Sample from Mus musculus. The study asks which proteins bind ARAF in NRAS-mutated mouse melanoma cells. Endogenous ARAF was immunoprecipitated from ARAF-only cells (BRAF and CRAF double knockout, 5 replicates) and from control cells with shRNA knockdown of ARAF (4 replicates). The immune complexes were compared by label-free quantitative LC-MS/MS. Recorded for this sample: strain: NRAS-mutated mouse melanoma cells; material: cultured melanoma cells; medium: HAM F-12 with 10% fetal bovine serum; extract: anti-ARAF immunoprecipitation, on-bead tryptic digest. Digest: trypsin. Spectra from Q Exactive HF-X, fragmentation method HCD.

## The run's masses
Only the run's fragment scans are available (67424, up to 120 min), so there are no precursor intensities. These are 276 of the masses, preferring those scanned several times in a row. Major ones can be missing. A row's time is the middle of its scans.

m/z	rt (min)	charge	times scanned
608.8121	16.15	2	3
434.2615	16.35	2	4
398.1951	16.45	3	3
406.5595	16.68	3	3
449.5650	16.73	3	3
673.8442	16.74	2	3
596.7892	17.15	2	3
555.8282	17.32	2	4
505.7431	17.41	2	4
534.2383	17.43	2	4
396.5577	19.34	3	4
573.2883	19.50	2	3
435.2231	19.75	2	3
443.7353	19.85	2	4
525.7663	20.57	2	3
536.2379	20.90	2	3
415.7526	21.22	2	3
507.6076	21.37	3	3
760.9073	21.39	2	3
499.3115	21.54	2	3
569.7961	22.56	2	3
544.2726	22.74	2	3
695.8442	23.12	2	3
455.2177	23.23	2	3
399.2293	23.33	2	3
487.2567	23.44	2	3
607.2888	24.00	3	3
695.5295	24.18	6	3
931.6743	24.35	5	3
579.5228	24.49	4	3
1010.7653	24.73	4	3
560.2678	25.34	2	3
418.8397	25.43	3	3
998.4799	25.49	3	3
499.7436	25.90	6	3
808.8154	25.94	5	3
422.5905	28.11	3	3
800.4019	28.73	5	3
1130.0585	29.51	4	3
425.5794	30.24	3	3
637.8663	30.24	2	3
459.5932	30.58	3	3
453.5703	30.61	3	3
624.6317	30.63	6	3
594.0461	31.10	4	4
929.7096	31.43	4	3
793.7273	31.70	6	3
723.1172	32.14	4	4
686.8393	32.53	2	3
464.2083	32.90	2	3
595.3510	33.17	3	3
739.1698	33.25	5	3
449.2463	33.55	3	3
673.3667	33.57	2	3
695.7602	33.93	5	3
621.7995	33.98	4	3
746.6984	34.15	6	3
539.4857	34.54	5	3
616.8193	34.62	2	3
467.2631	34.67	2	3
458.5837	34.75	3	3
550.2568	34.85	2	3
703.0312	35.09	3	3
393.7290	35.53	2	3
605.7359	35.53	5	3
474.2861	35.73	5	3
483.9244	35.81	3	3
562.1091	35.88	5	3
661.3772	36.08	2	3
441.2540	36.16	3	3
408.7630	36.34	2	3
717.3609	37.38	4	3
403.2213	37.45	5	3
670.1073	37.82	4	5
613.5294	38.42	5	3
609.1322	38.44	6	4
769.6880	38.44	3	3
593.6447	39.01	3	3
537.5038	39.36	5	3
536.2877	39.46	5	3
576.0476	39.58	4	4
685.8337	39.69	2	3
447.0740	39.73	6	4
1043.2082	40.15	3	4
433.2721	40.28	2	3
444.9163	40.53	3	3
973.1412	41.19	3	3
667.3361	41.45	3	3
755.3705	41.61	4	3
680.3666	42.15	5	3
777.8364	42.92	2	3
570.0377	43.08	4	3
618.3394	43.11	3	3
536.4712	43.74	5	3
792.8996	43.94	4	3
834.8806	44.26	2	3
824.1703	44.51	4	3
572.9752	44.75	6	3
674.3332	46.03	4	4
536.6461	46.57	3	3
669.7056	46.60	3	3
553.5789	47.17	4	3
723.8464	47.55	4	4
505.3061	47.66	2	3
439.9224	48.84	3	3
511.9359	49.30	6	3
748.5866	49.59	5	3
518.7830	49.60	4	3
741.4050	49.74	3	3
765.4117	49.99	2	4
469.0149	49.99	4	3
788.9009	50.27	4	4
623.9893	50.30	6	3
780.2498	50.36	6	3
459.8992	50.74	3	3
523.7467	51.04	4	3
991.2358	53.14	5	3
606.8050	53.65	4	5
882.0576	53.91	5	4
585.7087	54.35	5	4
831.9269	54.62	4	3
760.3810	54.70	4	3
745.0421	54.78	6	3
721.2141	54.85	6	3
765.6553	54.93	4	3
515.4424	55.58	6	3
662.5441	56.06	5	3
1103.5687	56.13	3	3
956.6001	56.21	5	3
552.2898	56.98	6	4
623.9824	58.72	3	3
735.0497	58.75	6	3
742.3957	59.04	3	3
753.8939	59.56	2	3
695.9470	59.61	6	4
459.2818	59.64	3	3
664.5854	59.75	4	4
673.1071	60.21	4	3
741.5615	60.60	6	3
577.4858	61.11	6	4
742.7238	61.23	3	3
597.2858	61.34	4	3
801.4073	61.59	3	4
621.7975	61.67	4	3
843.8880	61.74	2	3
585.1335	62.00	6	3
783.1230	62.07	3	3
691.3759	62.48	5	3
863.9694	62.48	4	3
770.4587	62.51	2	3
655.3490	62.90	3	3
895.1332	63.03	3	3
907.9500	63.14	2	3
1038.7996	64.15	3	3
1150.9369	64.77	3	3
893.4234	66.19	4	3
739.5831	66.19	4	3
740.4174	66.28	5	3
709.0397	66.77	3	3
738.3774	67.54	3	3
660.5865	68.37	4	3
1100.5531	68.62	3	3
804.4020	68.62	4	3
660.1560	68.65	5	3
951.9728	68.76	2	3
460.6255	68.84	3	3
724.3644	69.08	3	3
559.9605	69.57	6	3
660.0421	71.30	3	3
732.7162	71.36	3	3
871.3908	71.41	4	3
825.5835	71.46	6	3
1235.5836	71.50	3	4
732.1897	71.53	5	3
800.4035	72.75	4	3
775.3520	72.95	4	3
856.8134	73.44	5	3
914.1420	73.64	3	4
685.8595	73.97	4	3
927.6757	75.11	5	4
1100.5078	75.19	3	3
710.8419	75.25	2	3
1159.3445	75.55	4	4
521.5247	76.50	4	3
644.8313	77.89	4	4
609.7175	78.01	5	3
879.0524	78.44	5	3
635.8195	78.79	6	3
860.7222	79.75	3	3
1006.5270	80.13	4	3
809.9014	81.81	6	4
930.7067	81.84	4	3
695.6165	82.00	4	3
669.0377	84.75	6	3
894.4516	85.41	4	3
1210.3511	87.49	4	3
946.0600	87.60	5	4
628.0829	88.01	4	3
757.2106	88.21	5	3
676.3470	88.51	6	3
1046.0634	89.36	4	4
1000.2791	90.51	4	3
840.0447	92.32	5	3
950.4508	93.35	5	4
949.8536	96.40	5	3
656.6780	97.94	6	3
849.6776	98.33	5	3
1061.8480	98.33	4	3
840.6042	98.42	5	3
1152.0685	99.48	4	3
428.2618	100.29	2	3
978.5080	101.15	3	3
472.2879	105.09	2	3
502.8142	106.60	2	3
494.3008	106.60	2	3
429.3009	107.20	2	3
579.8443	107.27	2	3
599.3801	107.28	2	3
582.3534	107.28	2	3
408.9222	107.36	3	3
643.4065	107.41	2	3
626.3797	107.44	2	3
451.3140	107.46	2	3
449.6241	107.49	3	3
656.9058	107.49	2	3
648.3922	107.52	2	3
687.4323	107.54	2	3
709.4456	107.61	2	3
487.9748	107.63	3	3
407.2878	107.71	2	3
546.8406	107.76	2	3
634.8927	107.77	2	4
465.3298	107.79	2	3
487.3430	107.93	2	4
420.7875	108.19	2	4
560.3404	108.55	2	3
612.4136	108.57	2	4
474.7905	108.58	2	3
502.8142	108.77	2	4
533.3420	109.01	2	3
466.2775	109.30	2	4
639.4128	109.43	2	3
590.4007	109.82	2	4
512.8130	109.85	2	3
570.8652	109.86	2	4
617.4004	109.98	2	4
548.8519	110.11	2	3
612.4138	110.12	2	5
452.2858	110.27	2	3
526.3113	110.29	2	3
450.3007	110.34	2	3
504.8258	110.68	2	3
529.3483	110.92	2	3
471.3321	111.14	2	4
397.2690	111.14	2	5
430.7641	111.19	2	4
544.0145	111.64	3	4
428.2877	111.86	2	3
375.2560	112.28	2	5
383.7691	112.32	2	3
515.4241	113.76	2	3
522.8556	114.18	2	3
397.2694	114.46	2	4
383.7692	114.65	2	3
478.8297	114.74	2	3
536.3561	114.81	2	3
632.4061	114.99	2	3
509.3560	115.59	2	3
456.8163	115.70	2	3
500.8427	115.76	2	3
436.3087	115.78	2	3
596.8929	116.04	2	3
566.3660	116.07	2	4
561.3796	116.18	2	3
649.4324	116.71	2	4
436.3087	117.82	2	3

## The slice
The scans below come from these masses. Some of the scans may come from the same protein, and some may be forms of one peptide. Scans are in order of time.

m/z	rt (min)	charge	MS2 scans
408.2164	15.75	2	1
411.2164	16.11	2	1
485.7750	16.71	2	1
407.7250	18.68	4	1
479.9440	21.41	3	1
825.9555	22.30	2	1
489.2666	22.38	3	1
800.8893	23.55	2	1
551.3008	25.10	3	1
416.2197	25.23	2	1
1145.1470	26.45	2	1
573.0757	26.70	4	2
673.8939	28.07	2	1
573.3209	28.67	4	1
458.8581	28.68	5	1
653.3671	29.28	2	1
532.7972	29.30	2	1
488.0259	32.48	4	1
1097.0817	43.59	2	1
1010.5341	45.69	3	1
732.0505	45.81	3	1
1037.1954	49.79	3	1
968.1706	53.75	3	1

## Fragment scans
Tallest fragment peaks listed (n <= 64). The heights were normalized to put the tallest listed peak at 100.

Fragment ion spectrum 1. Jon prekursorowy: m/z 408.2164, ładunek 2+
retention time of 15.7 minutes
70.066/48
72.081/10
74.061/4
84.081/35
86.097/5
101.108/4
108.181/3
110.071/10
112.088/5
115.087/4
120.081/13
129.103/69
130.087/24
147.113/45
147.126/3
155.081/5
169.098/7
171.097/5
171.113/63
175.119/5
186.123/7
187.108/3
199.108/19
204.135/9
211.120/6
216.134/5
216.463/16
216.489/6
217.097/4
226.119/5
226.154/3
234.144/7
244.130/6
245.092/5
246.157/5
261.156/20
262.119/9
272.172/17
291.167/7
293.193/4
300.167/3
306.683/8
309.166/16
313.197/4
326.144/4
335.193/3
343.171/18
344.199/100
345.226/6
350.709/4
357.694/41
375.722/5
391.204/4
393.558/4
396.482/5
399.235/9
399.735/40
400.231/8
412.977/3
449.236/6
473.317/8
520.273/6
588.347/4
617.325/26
Ranking:
* TPPASASGK	99%
Fragment assignments: 147.113 [y1]; 204.135 [y2]; 291.167 [y3]; 449.236 [y5]; 520.273 [y6]; 617.325 [y7]; 309.166 [y7(2+)]; 357.694 [y8(2+)]; 199.108 [b2]; 129.103 [y1-H2O]; 130.087 [y1-NH3]; 186.123 [y2-H2O]; 187.108 [y2-NH3]; 74.061 [a1]; 171.113 [a2]; 169.098 [int(PA)]; 70.066 [imm(P)]; 84.081 [imm(K-NH3)]; 101.108 [imm(K)]

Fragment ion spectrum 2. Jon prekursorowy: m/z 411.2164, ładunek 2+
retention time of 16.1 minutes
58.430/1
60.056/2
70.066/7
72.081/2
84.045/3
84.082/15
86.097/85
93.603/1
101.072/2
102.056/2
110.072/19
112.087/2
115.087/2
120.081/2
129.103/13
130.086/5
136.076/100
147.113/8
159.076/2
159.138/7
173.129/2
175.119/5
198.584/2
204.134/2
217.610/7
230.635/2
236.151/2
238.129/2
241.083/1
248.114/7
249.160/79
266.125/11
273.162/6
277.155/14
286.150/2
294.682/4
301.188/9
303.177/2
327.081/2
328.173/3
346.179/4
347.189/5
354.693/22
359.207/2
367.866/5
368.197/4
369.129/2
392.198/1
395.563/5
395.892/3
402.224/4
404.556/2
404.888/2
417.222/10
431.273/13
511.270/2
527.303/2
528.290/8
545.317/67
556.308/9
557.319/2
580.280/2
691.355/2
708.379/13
Ranking:
* GAHPGTPGK	90%
Fragment assignments: 147.113 [y1]; 204.134 [y2]; 301.188 [y3]; 556.308 [y6]; 347.189 [y7(2+)]; 266.125 [b3]; 129.103 [y1-H2O]; 130.086 [y1-NH3]; 248.114 [b3-H2O]; 101.072 [a2]; 238.129 [a3]; 70.066 [imm(P)]; 84.082 [imm(K-NH3)]; 110.072 [imm(H)]

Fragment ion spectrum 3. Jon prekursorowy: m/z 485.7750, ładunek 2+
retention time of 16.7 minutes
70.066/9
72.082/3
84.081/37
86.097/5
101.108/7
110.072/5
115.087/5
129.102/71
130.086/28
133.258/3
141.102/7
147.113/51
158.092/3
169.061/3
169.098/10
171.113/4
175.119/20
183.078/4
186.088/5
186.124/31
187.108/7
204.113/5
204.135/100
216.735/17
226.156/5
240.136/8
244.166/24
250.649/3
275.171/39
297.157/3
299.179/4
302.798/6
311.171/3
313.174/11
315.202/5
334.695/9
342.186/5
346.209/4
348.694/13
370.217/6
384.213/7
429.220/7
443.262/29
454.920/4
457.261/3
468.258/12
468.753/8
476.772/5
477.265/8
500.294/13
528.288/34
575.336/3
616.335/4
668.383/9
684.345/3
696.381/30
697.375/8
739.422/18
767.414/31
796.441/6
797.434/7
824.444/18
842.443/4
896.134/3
Ranking:
* GQRSVPAAGK	99%
Fragment assignments: 147.113 [y1]; 204.135 [y2]; 275.171 [y3]; 346.209 [y4]; 443.262 [y5]; 457.261 [y9(2+)]; 186.088 [b2]; 342.186 [b3]; 429.220 [b4]; 528.288 [b5]; 313.174 [b6(2+)]; 696.381 [b7]; 348.694 [b7(2+)]; 767.414 [b8]; 384.213 [b8(2+)]; 824.444 [b9]; 129.102 [y1-H2O]; 130.086 [y1-NH3]; 186.124 [y2-H2O]; 187.108 [y2-NH3]; 169.061 [b2-NH3]; 158.092 [a2]; 500.294 [a5]; 668.383 [a7]; 739.422 [a8]; 796.441 [a9]; 476.772 [prec-H2O(2+)]; 477.265 [prec-NH3(2+)]; 141.102 [int(PA-CO)]; 169.098 [int(PA)]; 240.136 [int(PAA)]; 297.157 [int(PAAG)]; 70.066 [imm(P)]; 72.082 [imm(V)]; 84.081 [imm(K-NH3)]; 101.108 [imm(K)]

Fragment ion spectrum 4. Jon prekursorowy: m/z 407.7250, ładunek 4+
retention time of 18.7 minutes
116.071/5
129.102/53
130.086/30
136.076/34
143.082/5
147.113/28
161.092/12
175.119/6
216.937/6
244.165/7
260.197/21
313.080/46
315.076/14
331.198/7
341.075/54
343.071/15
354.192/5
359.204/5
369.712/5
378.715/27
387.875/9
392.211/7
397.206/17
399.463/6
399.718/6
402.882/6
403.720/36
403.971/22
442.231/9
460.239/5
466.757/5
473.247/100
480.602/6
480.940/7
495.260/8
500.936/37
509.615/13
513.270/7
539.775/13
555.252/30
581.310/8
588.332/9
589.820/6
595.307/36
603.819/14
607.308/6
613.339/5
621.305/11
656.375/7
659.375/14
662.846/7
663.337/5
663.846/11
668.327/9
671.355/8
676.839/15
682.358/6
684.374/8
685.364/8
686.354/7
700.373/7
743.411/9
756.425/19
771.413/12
Ranking:
* TSQVRAASAPAKESPK	99%
Fragment assignments: 147.113 [y1]; 244.165 [y2]; 331.198 [y3]; 460.239 [y4]; 588.332 [y5]; 659.375 [y6]; 756.425 [y7]; 378.715 [y7(2+)]; 656.375 [y13(2+)]; 480.602 [y14(3+)]; 509.615 [y15(3+)]; 129.102 [y1-H2O]; 130.086 [y1-NH3]; 442.231 [y4-H2O]; 369.712 [y7-H2O(2+)]; 392.211 [b8-H2O(2+)]; 161.092 [a2]; 513.270 [int(PAKES)]; 480.940 [y14(3+) isotope]

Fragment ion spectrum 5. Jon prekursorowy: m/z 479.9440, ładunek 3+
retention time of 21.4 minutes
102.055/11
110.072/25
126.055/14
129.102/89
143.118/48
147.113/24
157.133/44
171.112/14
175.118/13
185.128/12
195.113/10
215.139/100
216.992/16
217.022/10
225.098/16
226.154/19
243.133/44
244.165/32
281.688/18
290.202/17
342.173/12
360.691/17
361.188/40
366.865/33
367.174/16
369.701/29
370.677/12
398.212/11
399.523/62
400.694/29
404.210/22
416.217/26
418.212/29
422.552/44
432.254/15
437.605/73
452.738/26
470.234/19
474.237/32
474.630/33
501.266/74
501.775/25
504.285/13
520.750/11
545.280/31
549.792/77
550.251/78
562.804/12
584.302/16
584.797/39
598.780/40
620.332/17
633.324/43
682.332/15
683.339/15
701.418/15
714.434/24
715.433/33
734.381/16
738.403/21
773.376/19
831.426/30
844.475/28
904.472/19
Ranking:
* KGKPPVPNSTVSAR	90%
Fragment assignments: 175.118 [y1]; 432.254 [y4]; 620.332 [y6]; 734.381 [y7]; 831.426 [y8]; 416.217 [y8(2+)]; 562.804 [y11(2+)]

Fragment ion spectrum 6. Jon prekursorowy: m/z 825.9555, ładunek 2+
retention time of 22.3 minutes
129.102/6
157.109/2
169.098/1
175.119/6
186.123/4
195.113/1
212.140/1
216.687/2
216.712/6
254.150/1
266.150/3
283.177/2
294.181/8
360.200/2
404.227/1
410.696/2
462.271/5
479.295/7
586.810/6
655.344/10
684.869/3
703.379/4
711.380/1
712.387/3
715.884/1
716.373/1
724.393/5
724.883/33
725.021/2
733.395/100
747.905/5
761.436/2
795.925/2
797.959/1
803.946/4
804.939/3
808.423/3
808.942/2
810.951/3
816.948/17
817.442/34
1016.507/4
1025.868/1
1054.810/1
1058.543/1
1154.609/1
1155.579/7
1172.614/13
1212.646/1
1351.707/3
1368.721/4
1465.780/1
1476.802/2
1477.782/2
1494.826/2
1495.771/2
Ranking:
* GKPPVPNSTVSARGQR	90%
Fragment assignments: 175.119 [y1]; 360.200 [y3]; 1172.614 [y11]; 586.810 [y11(2+)]; 1368.721 [y13]; 684.869 [y13(2+)]; 1465.780 [y14]; 733.395 [y14(2+)]; 186.123 [b2]; 283.177 [b3]; 479.295 [b5]; 1476.802 [b15]; 157.109 [y1-H2O]; 1058.543 [y10-NH3]; 1154.609 [y11-H2O]; 1155.579 [y11-NH3]; 1351.707 [y13-NH3]; 724.393 [y14-H2O(2+)]; 724.883 [y14-NH3(2+)]; 169.098 [b2-NH3]; 266.150 [b3-NH3]; 462.271 [b5-NH3]; 816.948 [prec-H2O(2+)]; 817.442 [prec-NH3(2+)]; 195.113 [int(PP)]; 294.181 [int(PPV)]

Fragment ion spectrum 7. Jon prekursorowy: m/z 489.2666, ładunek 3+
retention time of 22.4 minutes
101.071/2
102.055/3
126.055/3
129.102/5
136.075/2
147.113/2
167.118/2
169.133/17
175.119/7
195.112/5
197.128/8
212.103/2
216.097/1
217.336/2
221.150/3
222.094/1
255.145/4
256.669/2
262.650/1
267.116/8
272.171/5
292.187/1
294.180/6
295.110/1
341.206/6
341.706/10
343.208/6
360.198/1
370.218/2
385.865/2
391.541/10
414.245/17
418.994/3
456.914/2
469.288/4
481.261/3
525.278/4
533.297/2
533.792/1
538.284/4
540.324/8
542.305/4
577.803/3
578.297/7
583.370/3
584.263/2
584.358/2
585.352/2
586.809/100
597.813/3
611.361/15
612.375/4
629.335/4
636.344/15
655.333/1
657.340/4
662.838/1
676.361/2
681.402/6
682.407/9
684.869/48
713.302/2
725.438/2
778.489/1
Compared with scan 6, this peptide measures about 185.12 Da lighter. Shared peaks include that scan's y1, y3, y11(2+) and y13(2+). Moved by the same mass: scan 6's b5 to 294.180 (b3 here).
Ranking:
* PPVPNSTVSARGQR	99%
Fragment assignments: 175.119 [y1]; 360.198 [y3]; 481.261 [y9(2+)]; 538.284 [y10(2+)]; 586.809 [y11(2+)]; 391.541 [y11(3+)]; 636.344 [y12(2+)]; 684.869 [y13(2+)]; 456.914 [y13(3+)]; 195.112 [b2]; 294.180 [b3]; 657.340 [y6-NH3]; 577.803 [y11-H2O(2+)]; 578.297 [y11-NH3(2+)]; 676.361 [y13-NH3(2+)]; 167.118 [a2]; 169.133 [int(PV-CO)]; 197.128 [int(PV)]; 212.103 [int(PN)]; 414.245 [int(VSAR)]; 101.071 [imm(Q)]

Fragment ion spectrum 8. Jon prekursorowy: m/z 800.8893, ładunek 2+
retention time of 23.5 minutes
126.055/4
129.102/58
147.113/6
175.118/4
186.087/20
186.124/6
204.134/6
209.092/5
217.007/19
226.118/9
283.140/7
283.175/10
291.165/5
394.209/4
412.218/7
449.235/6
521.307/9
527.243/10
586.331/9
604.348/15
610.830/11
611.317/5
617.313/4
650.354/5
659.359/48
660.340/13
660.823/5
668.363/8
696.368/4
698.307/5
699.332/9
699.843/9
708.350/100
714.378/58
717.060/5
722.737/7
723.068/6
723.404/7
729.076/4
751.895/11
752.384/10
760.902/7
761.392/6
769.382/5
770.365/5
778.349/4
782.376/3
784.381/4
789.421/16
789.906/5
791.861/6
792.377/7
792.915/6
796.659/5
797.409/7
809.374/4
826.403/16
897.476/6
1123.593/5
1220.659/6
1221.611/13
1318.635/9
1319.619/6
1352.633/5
Against scan 1, the neutral mass is about 785.35 Da heavier. The peaks in common include that scan's y1, y2, y3 and y5.
Ranking:
* ANPPPTKT(ph)PPASASGK	95%
Fragment assignments: 147.113 [y1]; 204.134 [y2]; 291.165 [y3]; 449.235 [y5]; 714.378 [y8]; 1318.635 [y13]; 708.350 [y14(2+)]; 186.087 [b2]; 283.140 [b3]; 699.332 [b14(2+)]; 129.102 [y1-H2O]; 186.124 [y2-H2O]; 696.368 [y8-H2O]; 797.409 [y9-H3PO4]; 1220.659 [y13-H3PO4]; 610.830 [y13-H3PO4(2+)]; 659.359 [y14-H3PO4(2+)]; 699.843 [y14-NH3(2+)]; 789.421 [b8-H3PO4]; 751.895 [prec-H3PO4(2+)]; 792.377 [prec-NH3(2+)]; 521.307 [int(PPPTK)]

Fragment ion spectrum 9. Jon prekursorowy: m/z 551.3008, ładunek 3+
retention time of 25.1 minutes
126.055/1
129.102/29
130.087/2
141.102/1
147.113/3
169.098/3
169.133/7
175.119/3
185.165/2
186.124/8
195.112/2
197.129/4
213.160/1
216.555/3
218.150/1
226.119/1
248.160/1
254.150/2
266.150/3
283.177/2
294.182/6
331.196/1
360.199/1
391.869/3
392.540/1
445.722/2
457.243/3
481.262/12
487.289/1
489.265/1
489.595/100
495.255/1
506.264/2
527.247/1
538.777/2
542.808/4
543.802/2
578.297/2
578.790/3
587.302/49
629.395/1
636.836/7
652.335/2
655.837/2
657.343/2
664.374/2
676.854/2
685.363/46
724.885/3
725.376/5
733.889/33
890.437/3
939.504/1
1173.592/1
Against scan 6, the neutral mass is about 0.98 Da heavier. Recurring here: that scan's b2, b3, y1 and y3. Shifted by that mass, divided by the ion's charge: that scan's y11 to 1173.592, y11(2+) to 587.302, y13(2+) to 685.363, y14(2+) to 733.889.
Ranking:
* GKPPVPN(deam)STVSARGQR	98%
Fragment assignments: 175.119 [y1]; 360.199 [y3]; 481.262 [y9(2+)]; 538.777 [y10(2+)]; 1173.592 [y11]; 587.302 [y11(2+)]; 636.836 [y12(2+)]; 685.363 [y13(2+)]; 457.243 [y13(3+)]; 733.889 [y14(2+)]; 489.595 [y14(3+)]; 186.124 [b2]; 283.177 [b3]; 657.343 [y6-NH3]; 578.297 [y11-H2O(2+)]; 578.790 [y11-NH3(2+)]; 676.854 [y13-NH3(2+)]; 724.885 [y14-H2O(2+)]; 725.376 [y14-NH3(2+)]; 169.098 [b2-NH3]; 266.150 [b3-NH3]; 169.133 [int(PV-CO)]; 195.112 [int(PP)]; 197.129 [int(PV)]; 294.182 [int(PPV)]; 506.264 [int(PPVPN(deam))]

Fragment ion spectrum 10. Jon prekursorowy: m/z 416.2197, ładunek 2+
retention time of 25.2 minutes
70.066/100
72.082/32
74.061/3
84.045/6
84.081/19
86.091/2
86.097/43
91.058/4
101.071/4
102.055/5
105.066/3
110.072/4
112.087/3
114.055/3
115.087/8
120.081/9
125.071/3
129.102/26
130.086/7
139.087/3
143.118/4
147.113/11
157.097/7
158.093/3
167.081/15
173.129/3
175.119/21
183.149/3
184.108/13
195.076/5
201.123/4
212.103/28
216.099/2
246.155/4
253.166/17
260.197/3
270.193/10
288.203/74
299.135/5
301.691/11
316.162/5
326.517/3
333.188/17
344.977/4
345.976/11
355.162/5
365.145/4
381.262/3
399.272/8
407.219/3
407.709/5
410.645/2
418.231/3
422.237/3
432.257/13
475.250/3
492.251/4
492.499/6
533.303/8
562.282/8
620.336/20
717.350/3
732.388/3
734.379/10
Relative to scan 5, the neutral mass is about 606.39 Da lighter. The peaks in common include that scan's y1, y4, y6 and y7.
Ranking:
* PNSTVSAR	99%
Fragment assignments: 175.119 [y1]; 246.155 [y2]; 333.188 [y3]; 432.257 [y4]; 533.303 [y5]; 620.336 [y6]; 734.379 [y7]; 212.103 [b2]; 299.135 [b3]; 158.093 [y1-NH3]; 316.162 [y3-NH3]; 717.350 [y7-NH3]; 195.076 [b2-NH3]; 184.108 [a2]; 407.219 [prec-H2O(2+)]; 407.709 [prec-NH3(2+)]; 173.129 [int(TV-CO)]; 201.123 [int(TV)]; 70.066 [imm(P)]; 72.082 [imm(V)]; 74.061 [imm(T)]; 112.087 [imm(R-NH3)]

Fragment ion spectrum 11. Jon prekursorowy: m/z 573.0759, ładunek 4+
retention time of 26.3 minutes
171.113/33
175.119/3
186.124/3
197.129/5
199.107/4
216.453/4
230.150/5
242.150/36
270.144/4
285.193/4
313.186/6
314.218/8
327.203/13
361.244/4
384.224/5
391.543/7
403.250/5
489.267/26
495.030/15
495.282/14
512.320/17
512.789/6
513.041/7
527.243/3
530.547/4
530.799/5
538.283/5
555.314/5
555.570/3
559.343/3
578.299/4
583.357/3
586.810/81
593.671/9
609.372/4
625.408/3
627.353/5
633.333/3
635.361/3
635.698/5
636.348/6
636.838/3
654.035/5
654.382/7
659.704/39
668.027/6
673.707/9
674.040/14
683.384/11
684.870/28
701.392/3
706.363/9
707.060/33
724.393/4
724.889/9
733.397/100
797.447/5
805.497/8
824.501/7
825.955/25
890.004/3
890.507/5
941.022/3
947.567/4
Against scan 6, the neutral mass is about 638.38 Da heavier. Shared peaks include scan 6's y1, y11(2+), y13(2+) and y14(2+). Moved by the same mass: scan 6's b2 to 824.501 (b9 here).
Ranking:
* AVAAPTKGKPPVPNSTVSARGQR	99%
Fragment assignments: 175.119 [y1]; 538.283 [y10(2+)]; 586.810 [y11(2+)]; 391.543 [y11(3+)]; 636.348 [y12(2+)]; 684.870 [y13(2+)]; 733.397 [y14(2+)]; 489.267 [y14(3+)]; 797.447 [y15(2+)]; 825.955 [y16(2+)]; 890.004 [y17(2+)]; 593.671 [y17(3+)]; 627.353 [y18(3+)]; 659.704 [y19(3+)]; 683.384 [y20(3+)]; 512.789 [y20(4+)]; 707.060 [y21(3+)]; 530.547 [y21(4+)]; 555.314 [y22(4+)]; 171.113 [b2]; 242.150 [b3]; 313.186 [b4]; 824.501 [b9]; 559.343 [b12(2+)]; 578.299 [y11-NH3(2+)]; 724.393 [y14-H2O(2+)]; 724.889 [y14-NH3(2+)]; 285.193 [a4]; 186.124 [int(KG)]; 197.129 [int(PV)]; 199.107 [int(PT)]; 230.150 [int(TK)]; 270.144 [int(APT)]; 314.218 [int(KGK)]; 327.203 [int(PTK)]; 384.224 [int(PTKG)]; 512.320 [int(PTKGK)]; 609.372 [int(PTKGKP)]; 513.041 [y20(4+) isotope]; 530.799 [y21(4+) isotope]; 555.570 [y22(4+) isotope]; 890.507 [y17(2+) isotope]

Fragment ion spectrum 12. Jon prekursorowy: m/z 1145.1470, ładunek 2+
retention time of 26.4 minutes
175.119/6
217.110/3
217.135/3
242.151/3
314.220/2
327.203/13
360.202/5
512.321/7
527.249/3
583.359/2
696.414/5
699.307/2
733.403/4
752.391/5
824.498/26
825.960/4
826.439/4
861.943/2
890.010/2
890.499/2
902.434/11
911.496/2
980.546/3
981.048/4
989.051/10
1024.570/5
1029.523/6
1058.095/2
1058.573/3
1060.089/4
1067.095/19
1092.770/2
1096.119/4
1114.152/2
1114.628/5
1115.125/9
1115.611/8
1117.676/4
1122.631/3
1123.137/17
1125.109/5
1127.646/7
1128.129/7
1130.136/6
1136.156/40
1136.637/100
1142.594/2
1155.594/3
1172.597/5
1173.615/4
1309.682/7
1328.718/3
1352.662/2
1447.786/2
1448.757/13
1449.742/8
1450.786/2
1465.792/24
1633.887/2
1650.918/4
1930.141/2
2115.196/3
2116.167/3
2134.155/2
The same neutral mass as scan 11, at another charge and at about the same time. Recurring here: scan 11's b3, b9, y1, y14(2+), y16(2+) and y17(2+).
Ranking:
* AVAAPTKGKPPVPNSTVSARGQR	90%
Fragment assignments: 175.119 [y1]; 360.202 [y3]; 1172.597 [y11]; 1465.792 [y14]; 733.403 [y14(2+)]; 1650.918 [y16]; 825.960 [y16(2+)]; 890.010 [y17(2+)]; 989.051 [y19(2+)]; 1024.570 [y20(2+)]; 1060.089 [y21(2+)]; 242.151 [b3]; 696.414 [b8]; 824.498 [b9]; 1117.676 [b12]; 2115.196 [b22]; 1058.095 [b22(2+)]; 1155.594 [y11-NH3]; 1447.786 [y14-H2O]; 1448.757 [y14-NH3]; 1633.887 [y16-NH3]; 980.546 [y19-NH3(2+)]; 1136.156 [prec-H2O(2+)]; 1136.637 [prec-NH3(2+)]; 314.220 [int(KGK)]; 327.203 [int(PTK)]; 512.321 [int(PTKGK)]; 981.048 [y19-NH3(2+) isotope]

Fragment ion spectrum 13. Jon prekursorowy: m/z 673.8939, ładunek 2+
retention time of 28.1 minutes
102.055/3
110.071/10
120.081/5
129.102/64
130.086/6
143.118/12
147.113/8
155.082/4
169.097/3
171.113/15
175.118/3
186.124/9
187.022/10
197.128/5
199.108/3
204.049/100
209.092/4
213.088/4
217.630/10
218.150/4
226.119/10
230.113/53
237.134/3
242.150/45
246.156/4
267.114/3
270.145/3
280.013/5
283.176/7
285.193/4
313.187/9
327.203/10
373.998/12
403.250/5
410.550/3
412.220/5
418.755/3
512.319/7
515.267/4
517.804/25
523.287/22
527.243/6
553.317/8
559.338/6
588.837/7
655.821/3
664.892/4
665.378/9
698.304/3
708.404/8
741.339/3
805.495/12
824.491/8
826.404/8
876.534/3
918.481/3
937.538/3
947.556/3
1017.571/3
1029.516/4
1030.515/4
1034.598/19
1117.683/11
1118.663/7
Against scan 11, this peptide measures about 942.50 Da lighter. Recurring here: scan 11's b2, b3, b4, b9 and b12(2+). Shifted by that mass, divided by the ion's charge: that scan's y17(2+) to 418.755 (y8(2+) here).
Ranking:
* AVAAPTKGKPPVPN	99%
Fragment assignments: 230.113 [y2]; 523.287 [y5]; 708.404 [y7]; 418.755 [y8(2+)]; 937.538 [y9]; 1034.598 [y10]; 517.804 [y10(2+)]; 553.317 [y11(2+)]; 588.837 [y12(2+)]; 171.113 [b2]; 242.150 [b3]; 313.187 [b4]; 824.491 [b9]; 559.338 [b12(2+)]; 213.088 [y2-NH3]; 1017.571 [y10-NH3]; 143.118 [a2]; 285.193 [a4]; 664.892 [prec-H2O(2+)]; 665.378 [prec-NH3(2+)]; 169.097 [int(AP)]; 186.124 [int(KG)]; 197.128 [int(PV)]; 199.108 [int(PT)]; 270.145 [int(APT)]; 283.176 [int(GKP)]; 327.203 [int(PTK)]; 512.319 [int(PTKGK)]

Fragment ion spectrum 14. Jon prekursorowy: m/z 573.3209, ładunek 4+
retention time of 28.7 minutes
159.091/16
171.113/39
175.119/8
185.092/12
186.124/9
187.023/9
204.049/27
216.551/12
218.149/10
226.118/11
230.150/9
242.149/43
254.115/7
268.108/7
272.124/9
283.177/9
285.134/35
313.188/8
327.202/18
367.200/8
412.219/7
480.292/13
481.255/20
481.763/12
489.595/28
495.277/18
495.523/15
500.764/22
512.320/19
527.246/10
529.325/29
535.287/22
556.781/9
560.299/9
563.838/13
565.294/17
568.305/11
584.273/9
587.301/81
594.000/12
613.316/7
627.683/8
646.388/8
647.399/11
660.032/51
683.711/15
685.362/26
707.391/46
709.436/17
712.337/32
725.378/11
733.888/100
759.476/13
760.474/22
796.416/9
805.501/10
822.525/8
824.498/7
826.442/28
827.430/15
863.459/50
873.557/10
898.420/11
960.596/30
Against scan 12, the neutral mass is about 0.98 Da heavier. The peaks in common include that scan's b3, b9 and y1. Shifted by that mass, divided by the ion's charge: that scan's y14(2+) to 733.888, y16(2+) to 826.442.
Ranking:
* AVAAPTKGKPPVPN(deam)STVSARGQR	80%
* AVAAPTKGKPPVPNSTVSARGQ(deam)R	15%
Positional isomers that this scan does not fully resolve.
Fragment assignments (best match): 175.119 [y1]; 587.301 [y11(2+)]; 685.362 [y13(2+)]; 733.888 [y14(2+)]; 489.595 [y14(3+)]; 826.442 [y16(2+)]; 594.000 [y17(3+)]; 627.683 [y18(3+)]; 660.032 [y19(3+)]; 683.711 [y20(3+)]; 707.391 [y21(3+)]; 171.113 [b2]; 242.149 [b3]; 313.188 [b4]; 824.498 [b9]; 725.378 [y14-NH3(2+)]; 186.124 [int(KG)]; 230.150 [int(TK)]; 283.177 [int(GKP)]; 327.202 [int(PTK)]; 512.320 [int(PTKGK)]

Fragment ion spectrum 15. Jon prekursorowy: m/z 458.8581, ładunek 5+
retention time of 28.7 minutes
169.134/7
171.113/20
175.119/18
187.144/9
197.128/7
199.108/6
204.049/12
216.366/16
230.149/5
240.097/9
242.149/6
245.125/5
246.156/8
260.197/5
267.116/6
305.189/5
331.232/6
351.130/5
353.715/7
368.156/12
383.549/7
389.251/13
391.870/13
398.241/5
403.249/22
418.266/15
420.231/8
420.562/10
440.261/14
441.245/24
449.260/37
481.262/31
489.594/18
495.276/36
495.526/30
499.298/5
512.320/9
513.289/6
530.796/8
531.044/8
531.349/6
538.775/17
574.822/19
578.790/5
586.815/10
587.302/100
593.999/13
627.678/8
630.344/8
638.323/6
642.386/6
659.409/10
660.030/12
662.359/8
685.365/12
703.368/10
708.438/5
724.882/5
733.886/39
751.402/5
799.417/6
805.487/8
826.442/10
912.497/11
Relative to scan 12, the neutral mass is about 0.97 Da heavier. Recurring here: that scan's b3 and y1. Moved by the same mass, divided by the ion's charge: scan 12's y14(2+) to 733.886, y16(2+) to 826.442.
Ranking:
* AVAAPTKGKPPVPN(deam)STVSARGQR	95%
Fragment assignments: 175.119 [y1]; 481.262 [y9(2+)]; 538.775 [y10(2+)]; 587.302 [y11(2+)]; 391.870 [y11(3+)]; 685.365 [y13(2+)]; 733.886 [y14(2+)]; 489.594 [y14(3+)]; 826.442 [y16(2+)]; 593.999 [y17(3+)]; 627.678 [y18(3+)]; 660.030 [y19(3+)]; 171.113 [b2]; 242.149 [b3]; 578.790 [y11-NH3(2+)]; 724.882 [y14-H2O(2+)]; 398.241 [int(APTK)]; 512.320 [int(PTKGK)]

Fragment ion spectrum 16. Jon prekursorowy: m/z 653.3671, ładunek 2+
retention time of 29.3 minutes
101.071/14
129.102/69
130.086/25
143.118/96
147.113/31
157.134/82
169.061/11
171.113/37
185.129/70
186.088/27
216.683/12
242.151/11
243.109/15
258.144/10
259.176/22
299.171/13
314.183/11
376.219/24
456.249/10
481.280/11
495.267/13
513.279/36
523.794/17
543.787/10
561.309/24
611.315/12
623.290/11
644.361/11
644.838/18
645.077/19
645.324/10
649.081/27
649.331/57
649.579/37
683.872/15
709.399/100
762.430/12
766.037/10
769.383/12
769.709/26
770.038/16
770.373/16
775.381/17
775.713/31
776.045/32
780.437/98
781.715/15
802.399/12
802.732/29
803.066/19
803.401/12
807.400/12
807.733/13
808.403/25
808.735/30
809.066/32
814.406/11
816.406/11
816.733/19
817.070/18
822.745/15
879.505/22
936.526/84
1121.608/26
Ranking:
* ALGQGVAPVHTQK	99%
Fragment assignments: 147.113 [y1]; 376.219 [y3]; 513.279 [y4]; 709.399 [y6]; 780.437 [y7]; 879.505 [y8]; 936.526 [y9]; 1121.608 [y11]; 561.309 [y11(2+)]; 185.129 [b2]; 242.151 [b3]; 129.102 [y1-H2O]; 130.086 [y1-NH3]; 258.144 [y2-NH3]; 495.267 [y4-H2O]; 762.430 [y7-H2O]; 523.794 [y10-H2O(2+)]; 157.134 [a2]; 644.361 [prec-H2O(2+)]; 143.118 [int(LG-CO)]; 171.113 [int(LG)]; 186.088 [int(GQ)]; 243.109 [int(GQG)]; 299.171 [int(LGQ)]; 101.071 [imm(Q)]

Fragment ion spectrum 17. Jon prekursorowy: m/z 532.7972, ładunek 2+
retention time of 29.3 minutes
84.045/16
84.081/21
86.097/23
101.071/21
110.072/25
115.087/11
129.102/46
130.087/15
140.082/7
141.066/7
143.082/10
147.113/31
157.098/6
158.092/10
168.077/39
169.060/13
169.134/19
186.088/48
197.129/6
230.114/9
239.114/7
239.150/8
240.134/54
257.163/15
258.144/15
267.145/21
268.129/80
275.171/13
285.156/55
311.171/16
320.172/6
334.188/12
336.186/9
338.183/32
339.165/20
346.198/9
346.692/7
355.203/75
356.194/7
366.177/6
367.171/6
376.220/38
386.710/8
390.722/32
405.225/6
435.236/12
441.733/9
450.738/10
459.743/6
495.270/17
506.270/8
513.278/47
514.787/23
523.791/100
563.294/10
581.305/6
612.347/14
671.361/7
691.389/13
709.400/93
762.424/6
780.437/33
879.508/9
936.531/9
Against scan 16, this peptide measures about 241.14 Da lighter. Recurring here: that scan's y1, y3, y4, y6, y7, y8 and y9.
Ranking:
* QGVAPVHTQK	99%
Fragment assignments: 147.113 [y1]; 275.171 [y2]; 376.220 [y3]; 513.278 [y4]; 612.347 [y5]; 709.400 [y6]; 355.203 [y6(2+)]; 780.437 [y7]; 390.722 [y7(2+)]; 879.508 [y8]; 936.531 [y9]; 186.088 [b2]; 285.156 [b3]; 356.194 [b4]; 459.743 [b9(2+)]; 129.102 [y1-H2O]; 130.087 [y1-NH3]; 258.144 [y2-NH3]; 495.270 [y4-H2O]; 691.389 [y6-H2O]; 346.198 [y6-H2O(2+)]; 346.692 [y6-NH3(2+)]; 762.424 [y7-H2O]; 168.077 [b2-H2O]; 169.060 [b2-NH3]; 267.145 [b3-H2O]; 268.129 [b3-NH3]; 338.183 [b4-H2O]; 339.165 [b4-NH3]; 435.236 [b5-H2O]; 671.361 [b7-H2O]; 336.186 [b7-H2O(2+)]; 386.710 [b8-H2O(2+)]; 450.738 [b9-H2O(2+)]; 101.071 [a1]; 158.092 [a2]; 257.163 [a3]; 523.791 [prec-H2O(2+)]; 157.098 [int(GV)]; 169.134 [int(PV-CO)]; 197.129 [int(PV)]; 230.114 [int(TQ)]; 239.114 [int(HT)]; 334.188 [int(PVH)]; 367.171 [int(HTQ)]; 405.225 [int(APVH)]; 563.294 [int(PVHTQ)]; 84.045 [imm(Q-NH3)]; 84.081 [imm(K-NH3)]; 110.072 [imm(H)]

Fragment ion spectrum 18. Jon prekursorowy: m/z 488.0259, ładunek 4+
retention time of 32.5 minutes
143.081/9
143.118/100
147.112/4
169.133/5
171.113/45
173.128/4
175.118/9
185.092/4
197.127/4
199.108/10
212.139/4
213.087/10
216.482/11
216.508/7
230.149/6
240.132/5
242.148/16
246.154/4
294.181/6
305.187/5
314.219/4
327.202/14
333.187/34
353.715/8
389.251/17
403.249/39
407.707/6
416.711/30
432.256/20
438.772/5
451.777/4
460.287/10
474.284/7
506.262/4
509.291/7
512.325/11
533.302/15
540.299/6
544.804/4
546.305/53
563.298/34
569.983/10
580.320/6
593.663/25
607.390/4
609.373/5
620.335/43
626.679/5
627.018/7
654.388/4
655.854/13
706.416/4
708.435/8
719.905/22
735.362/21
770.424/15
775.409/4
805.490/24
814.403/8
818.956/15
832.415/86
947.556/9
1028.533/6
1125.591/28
Compared with scan 15, this peptide measures about 341.18 Da lighter. The peaks in common include that scan's b2, b3 and y1. Moved by the same mass, divided by the ion's charge: scan 15's y11(2+) to 416.711 (y8(2+) here), y14(2+) to 563.298 (y11(2+) here), y16(2+) to 655.854 (y13(2+) here), y19(3+) to 546.305 (y16(3+) here).
Ranking:
* AVAAPTKGKPPVPN(deam)STVSAR	99%
Fragment assignments: 175.118 [y1]; 246.154 [y2]; 333.187 [y3]; 432.256 [y4]; 533.302 [y5]; 620.335 [y6]; 735.362 [y7]; 832.415 [y8]; 416.711 [y8(2+)]; 1028.533 [y10]; 1125.591 [y11]; 563.298 [y11(2+)]; 655.854 [y13(2+)]; 719.905 [y14(2+)]; 770.424 [y15(2+)]; 818.956 [y16(2+)]; 546.305 [y16(3+)]; 569.983 [y17(3+)]; 593.663 [y18(3+)]; 626.679 [y19(3+)]; 171.113 [b2]; 242.148 [b3]; 814.403 [y8-H2O]; 407.707 [y8-H2O(2+)]; 506.262 [y10-NH3(2+)]; 143.118 [a2]; 143.081 [int(AA)]; 169.133 [int(PV-CO)]; 185.092 [int(PN(deam)-CO)]; 197.127 [int(PV)]; 199.108 [int(PT)]; 212.139 [int(TK-H2O)]; 213.087 [int(PN(deam))]; 230.149 [int(TK)]; 240.132 [int(AAP)]; 294.181 [int(PPV)]; 314.219 [int(KGK)]; 327.202 [int(PTK)]; 609.373 [int(PTKGKP)]; 627.018 [y19(3+) isotope]

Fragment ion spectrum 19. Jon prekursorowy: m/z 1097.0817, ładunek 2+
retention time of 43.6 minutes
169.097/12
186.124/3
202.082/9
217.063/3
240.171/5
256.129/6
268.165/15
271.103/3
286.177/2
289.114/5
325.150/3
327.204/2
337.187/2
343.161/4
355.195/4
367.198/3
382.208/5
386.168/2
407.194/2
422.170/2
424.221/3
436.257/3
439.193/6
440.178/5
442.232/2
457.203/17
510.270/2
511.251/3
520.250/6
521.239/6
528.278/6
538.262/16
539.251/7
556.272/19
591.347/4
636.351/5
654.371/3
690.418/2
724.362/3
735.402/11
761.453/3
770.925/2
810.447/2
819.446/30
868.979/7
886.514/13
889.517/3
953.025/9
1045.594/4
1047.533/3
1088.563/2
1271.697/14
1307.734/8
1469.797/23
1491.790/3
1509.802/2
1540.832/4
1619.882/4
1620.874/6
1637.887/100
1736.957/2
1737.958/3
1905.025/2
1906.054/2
Ranking:
* NSSPAVPAPTPEGVQAVNTTKK	99%
Fragment assignments: 591.347 [y5]; 690.418 [y6]; 761.453 [y7]; 889.517 [y8]; 1045.594 [y10]; 1271.697 [y12]; 636.351 [y12(2+)]; 1469.797 [y14]; 735.402 [y14(2+)]; 1540.832 [y15]; 770.925 [y15(2+)]; 1637.887 [y16]; 819.446 [y16(2+)]; 1736.957 [y17]; 868.979 [y17(2+)]; 1905.025 [y19]; 953.025 [y19(2+)]; 202.082 [b2]; 289.114 [b3]; 386.168 [b4]; 457.203 [b5]; 556.272 [b6]; 724.362 [b8]; 1619.882 [y16-H2O]; 1620.874 [y16-NH3]; 810.447 [y16-H2O(2+)]; 271.103 [b3-H2O]; 439.193 [b5-H2O]; 440.178 [b5-NH3]; 538.262 [b6-H2O]; 539.251 [b6-NH3]; 528.278 [a6]; 1088.563 [prec-NH3(2+)]; 169.097 [int(PA)]; 256.129 [int(SPA)]; 268.165 [int(PAV)]; 343.161 [int(SSPA)]; 355.195 [int(SPAV)]; 367.198 [int(PAPT)]; 436.257 [int(PAVPA)]; 511.251 [int(PEGVQ)]; 1737.958 [y17 isotope]

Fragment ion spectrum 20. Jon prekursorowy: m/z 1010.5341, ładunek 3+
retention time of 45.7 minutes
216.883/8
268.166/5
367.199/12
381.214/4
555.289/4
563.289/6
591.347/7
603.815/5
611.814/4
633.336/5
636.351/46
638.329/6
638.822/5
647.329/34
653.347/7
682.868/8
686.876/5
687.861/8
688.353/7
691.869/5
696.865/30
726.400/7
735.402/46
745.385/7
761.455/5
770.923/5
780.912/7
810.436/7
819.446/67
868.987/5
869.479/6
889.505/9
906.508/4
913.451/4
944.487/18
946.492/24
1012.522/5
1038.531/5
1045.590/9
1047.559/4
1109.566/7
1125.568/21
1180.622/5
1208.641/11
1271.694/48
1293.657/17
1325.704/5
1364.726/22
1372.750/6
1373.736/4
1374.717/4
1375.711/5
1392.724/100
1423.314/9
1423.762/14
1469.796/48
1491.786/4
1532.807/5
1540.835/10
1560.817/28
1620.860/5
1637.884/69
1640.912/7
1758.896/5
Relative to scan 19, the neutral mass is about 836.43 Da heavier. Recurring here: scan 19's y12(2+), y14, y14(2+), y15, y15(2+), y16, y16(2+) and y17(2+). Shifted by that mass: scan 19's b2 to 1038.531 (b10 here), b3 to 1125.568 (b11 here), b5 to 1293.657 (b13 here), b6 to 1392.724 (b14 here), b8 to 1560.817 (b16 here).
Ranking:
* SPPVSVNRNSSPAVPAPTPEGVQAVNTTKK	99%
Fragment assignments: 591.347 [y5]; 761.455 [y7]; 889.505 [y8]; 1045.590 [y10]; 1271.694 [y12]; 636.351 [y12(2+)]; 1372.750 [y13]; 686.876 [y13(2+)]; 1469.796 [y14]; 735.402 [y14(2+)]; 1540.835 [y15]; 770.923 [y15(2+)]; 1637.884 [y16]; 819.446 [y16(2+)]; 868.987 [y17(2+)]; 1374.717 [y27(2+)]; 381.214 [b4]; 1038.531 [b10]; 1125.568 [b11]; 563.289 [b11(2+)]; 611.814 [b12(2+)]; 1293.657 [b13]; 647.329 [b13(2+)]; 1392.724 [b14]; 696.865 [b14(2+)]; 745.385 [b15(2+)]; 1560.817 [b16]; 780.912 [b16(2+)]; 1758.896 [b18]; 726.400 [y14-H2O(2+)]; 1620.860 [y16-NH3]; 810.436 [y16-H2O(2+)]; 638.329 [b13-H2O(2+)]; 638.822 [b13-NH3(2+)]; 1375.711 [b14-NH3]; 687.861 [b14-H2O(2+)]; 688.353 [b14-NH3(2+)]; 1012.522 [b21-H2O(2+)]; 1364.726 [a14]; 268.166 [int(PAV)]; 367.199 [int(PAPT)]

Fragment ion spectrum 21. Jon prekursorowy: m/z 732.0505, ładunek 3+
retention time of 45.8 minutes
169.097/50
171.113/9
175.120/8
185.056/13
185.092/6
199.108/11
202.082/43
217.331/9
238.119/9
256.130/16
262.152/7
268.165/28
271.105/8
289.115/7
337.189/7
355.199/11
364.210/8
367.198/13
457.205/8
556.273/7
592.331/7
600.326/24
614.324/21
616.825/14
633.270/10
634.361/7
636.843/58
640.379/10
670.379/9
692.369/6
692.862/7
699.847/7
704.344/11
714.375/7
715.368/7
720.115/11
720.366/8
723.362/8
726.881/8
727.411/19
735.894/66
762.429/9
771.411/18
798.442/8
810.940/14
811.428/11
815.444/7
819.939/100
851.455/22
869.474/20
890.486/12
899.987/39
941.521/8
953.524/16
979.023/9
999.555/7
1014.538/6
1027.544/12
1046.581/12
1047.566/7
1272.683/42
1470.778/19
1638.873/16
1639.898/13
Compared with scan 19, this peptide measures about 0.98 Da heavier. Shared peaks include scan 19's b2, b3, b5 and b6. Shifted by that mass: that scan's y5 to 592.331, y7 to 762.429, y8 to 890.486, y10 to 1046.581, y12 to 1272.683.
Ranking:
* NSSPAVPAPTPEGVQAVN(deam)TTKK	95%
Fragment assignments: 592.331 [y5]; 762.429 [y7]; 890.486 [y8]; 1046.581 [y10]; 1272.683 [y12]; 636.843 [y12(2+)]; 1470.778 [y14]; 735.894 [y14(2+)]; 771.411 [y15(2+)]; 1638.873 [y16]; 819.939 [y16(2+)]; 869.474 [y17(2+)]; 953.524 [y19(2+)]; 202.082 [b2]; 289.115 [b3]; 457.205 [b5]; 556.273 [b6]; 810.940 [y16-H2O(2+)]; 811.428 [y16-NH3(2+)]; 185.056 [b2-NH3]; 271.105 [b3-H2O]; 169.097 [int(PA)]; 171.113 [int(AV)]; 185.092 [int(SP)]; 199.108 [int(PT)]; 238.119 [int(SPA-H2O)]; 256.130 [int(SPA)]; 268.165 [int(PAV)]; 355.199 [int(SPAV)]; 367.198 [int(PAPT)]

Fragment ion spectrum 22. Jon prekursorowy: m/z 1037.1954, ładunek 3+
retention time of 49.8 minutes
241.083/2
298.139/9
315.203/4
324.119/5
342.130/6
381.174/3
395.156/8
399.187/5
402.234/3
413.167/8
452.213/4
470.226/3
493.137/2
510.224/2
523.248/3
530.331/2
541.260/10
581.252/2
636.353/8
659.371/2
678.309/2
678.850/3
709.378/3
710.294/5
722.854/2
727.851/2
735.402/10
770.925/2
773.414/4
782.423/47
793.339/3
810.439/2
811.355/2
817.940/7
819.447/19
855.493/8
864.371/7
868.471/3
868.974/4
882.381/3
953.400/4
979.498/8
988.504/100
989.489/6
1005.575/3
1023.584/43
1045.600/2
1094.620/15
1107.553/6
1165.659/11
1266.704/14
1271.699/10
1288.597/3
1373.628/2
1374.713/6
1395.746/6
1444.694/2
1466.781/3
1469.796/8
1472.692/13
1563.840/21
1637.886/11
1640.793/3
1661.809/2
Relative to scan 20, this peptide measures about 79.98 Da heavier. The peaks in common include scan 20's y12, y12(2+), y14, y14(2+), y15(2+), y16, y16(2+) and y17(2+). Shifted by that mass: scan 20's b13 to 1373.628, b14 to 1472.692, b16 to 1640.793.
Ranking:
* S(ph)PPVSVNRNSSPAVPAPTPEGVQAVNTTKK	70%
* SPPVSVNRNSS(ph)PAVPAPTPEGVQAVNTTKK	10%
Positional isomers that this scan does not fully resolve.
Fragment assignments (best match): 1045.600 [y10]; 1271.699 [y12]; 636.353 [y12(2+)]; 1469.796 [y14]; 735.402 [y14(2+)]; 770.925 [y15(2+)]; 1637.886 [y16]; 819.447 [y16(2+)]; 868.974 [y17(2+)]; 1373.628 [b13]; 1472.692 [b14]; 1640.793 [b16]; 810.439 [y16-H2O(2+)]; 1107.553 [b11-H3PO4]; 678.309 [b13-H2O(2+)]; 727.851 [b14-H2O(2+)]; 1444.694 [a14]

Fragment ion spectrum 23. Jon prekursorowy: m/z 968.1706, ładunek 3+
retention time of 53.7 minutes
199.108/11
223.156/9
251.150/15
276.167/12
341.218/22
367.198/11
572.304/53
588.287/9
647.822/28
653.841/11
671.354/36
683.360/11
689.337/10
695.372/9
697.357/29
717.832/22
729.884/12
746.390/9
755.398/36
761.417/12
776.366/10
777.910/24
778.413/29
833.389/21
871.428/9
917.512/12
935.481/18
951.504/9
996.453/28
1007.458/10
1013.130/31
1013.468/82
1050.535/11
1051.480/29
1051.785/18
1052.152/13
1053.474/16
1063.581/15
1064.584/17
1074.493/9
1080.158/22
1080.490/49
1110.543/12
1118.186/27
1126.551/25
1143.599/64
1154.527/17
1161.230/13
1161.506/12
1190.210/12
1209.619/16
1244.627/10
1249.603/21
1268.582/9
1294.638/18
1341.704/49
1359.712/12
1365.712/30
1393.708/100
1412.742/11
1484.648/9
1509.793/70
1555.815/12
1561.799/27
Ranking:
* SPPVSVN(deam)RNSSPAVPAPTPEGVQAVNTTK	40%
* SPPVSVNRN(deam)SSPAVPAPTPEGVQAVNTTK	35%
Positional isomers that this scan does not fully resolve.
Fragment assignments (best match): 761.417 [y7]; 917.512 [y9]; 1143.599 [y11]; 572.304 [y11(2+)]; 1341.704 [y13]; 671.354 [y13(2+)]; 1412.742 [y14]; 1509.793 [y15]; 755.398 [y15(2+)]; 1359.712 [y27(2+)]; 1126.551 [b11]; 1294.638 [b13]; 647.822 [b13(2+)]; 1393.708 [b14]; 697.357 [b14(2+)]; 1561.799 [b16]; 746.390 [y15-H2O(2+)]; 1209.619 [y24-NH3(2+)]; 1365.712 [a14]; 199.108 [int(PT)]; 367.198 [int(PAPT)]

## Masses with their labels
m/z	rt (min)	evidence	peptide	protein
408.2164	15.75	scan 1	TPPASASGK	Tcof1
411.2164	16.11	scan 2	GAHPGTPGK	Tcof1
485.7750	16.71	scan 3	GQRSVPAAGK	Tcof1
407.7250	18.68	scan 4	TSQVRAASAPAKESPK	Tcof1
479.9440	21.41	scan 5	KGKPPVPNSTVSAR	Tcof1
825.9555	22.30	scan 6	GKPPVPNSTVSARGQR	Tcof1
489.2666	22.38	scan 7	PPVPNSTVSARGQR	Tcof1
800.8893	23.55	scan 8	ANPPPTKT(ph)PPASASGK	Tcof1
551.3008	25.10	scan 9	GKPPVPN(deam)STVSARGQR	Tcof1
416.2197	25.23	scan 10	PNSTVSAR	Tcof1
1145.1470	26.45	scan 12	AVAAPTKGKPPVPNSTVSARGQR	Tcof1
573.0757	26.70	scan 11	AVAAPTKGKPPVPNSTVSARGQR	Tcof1
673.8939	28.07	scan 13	AVAAPTKGKPPVPN	Tcof1
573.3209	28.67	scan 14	AVAAPTKGKPPVPN(deam)STVSARGQR (site uncertain)	Tcof1
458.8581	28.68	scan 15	AVAAPTKGKPPVPN(deam)STVSARGQR	Tcof1
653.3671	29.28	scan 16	ALGQGVAPVHTQK	Tcof1
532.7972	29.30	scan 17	QGVAPVHTQK	Tcof1
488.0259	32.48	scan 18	AVAAPTKGKPPVPN(deam)STVSAR	Tcof1
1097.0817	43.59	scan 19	NSSPAVPAPTPEGVQAVNTTKK	Tcof1
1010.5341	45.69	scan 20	SPPVSVNRNSSPAVPAPTPEGVQAVNTTKK	Tcof1
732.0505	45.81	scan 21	NSSPAVPAPTPEGVQAVN(deam)TTKK	Tcof1
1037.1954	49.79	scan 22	S(ph)PPVSVNRNSSPAVPAPTPEGVQAVNTTKK (uncertain)	Tcof1, if the peptide is right
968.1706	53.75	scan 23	SPPVSVN(deam)RNSSPAVPAPTPEGVQAVNTTK (only a guess)	Tcof1, if the peptide is right

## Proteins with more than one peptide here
- Scans 1, 2, 3, 4, 5, 6, 7, 8, 9, 10, 11, 12, 13, 14, 15, 16, 17, 18, 19, 20 and 21: 16 peptides of Treacle protein (Tcof1, O08784). These scans cover residues 637-649, 692-737, 781-796, 798-806 and 843-872 of its 1320 residues. Scans 22 and 23 may belong here too.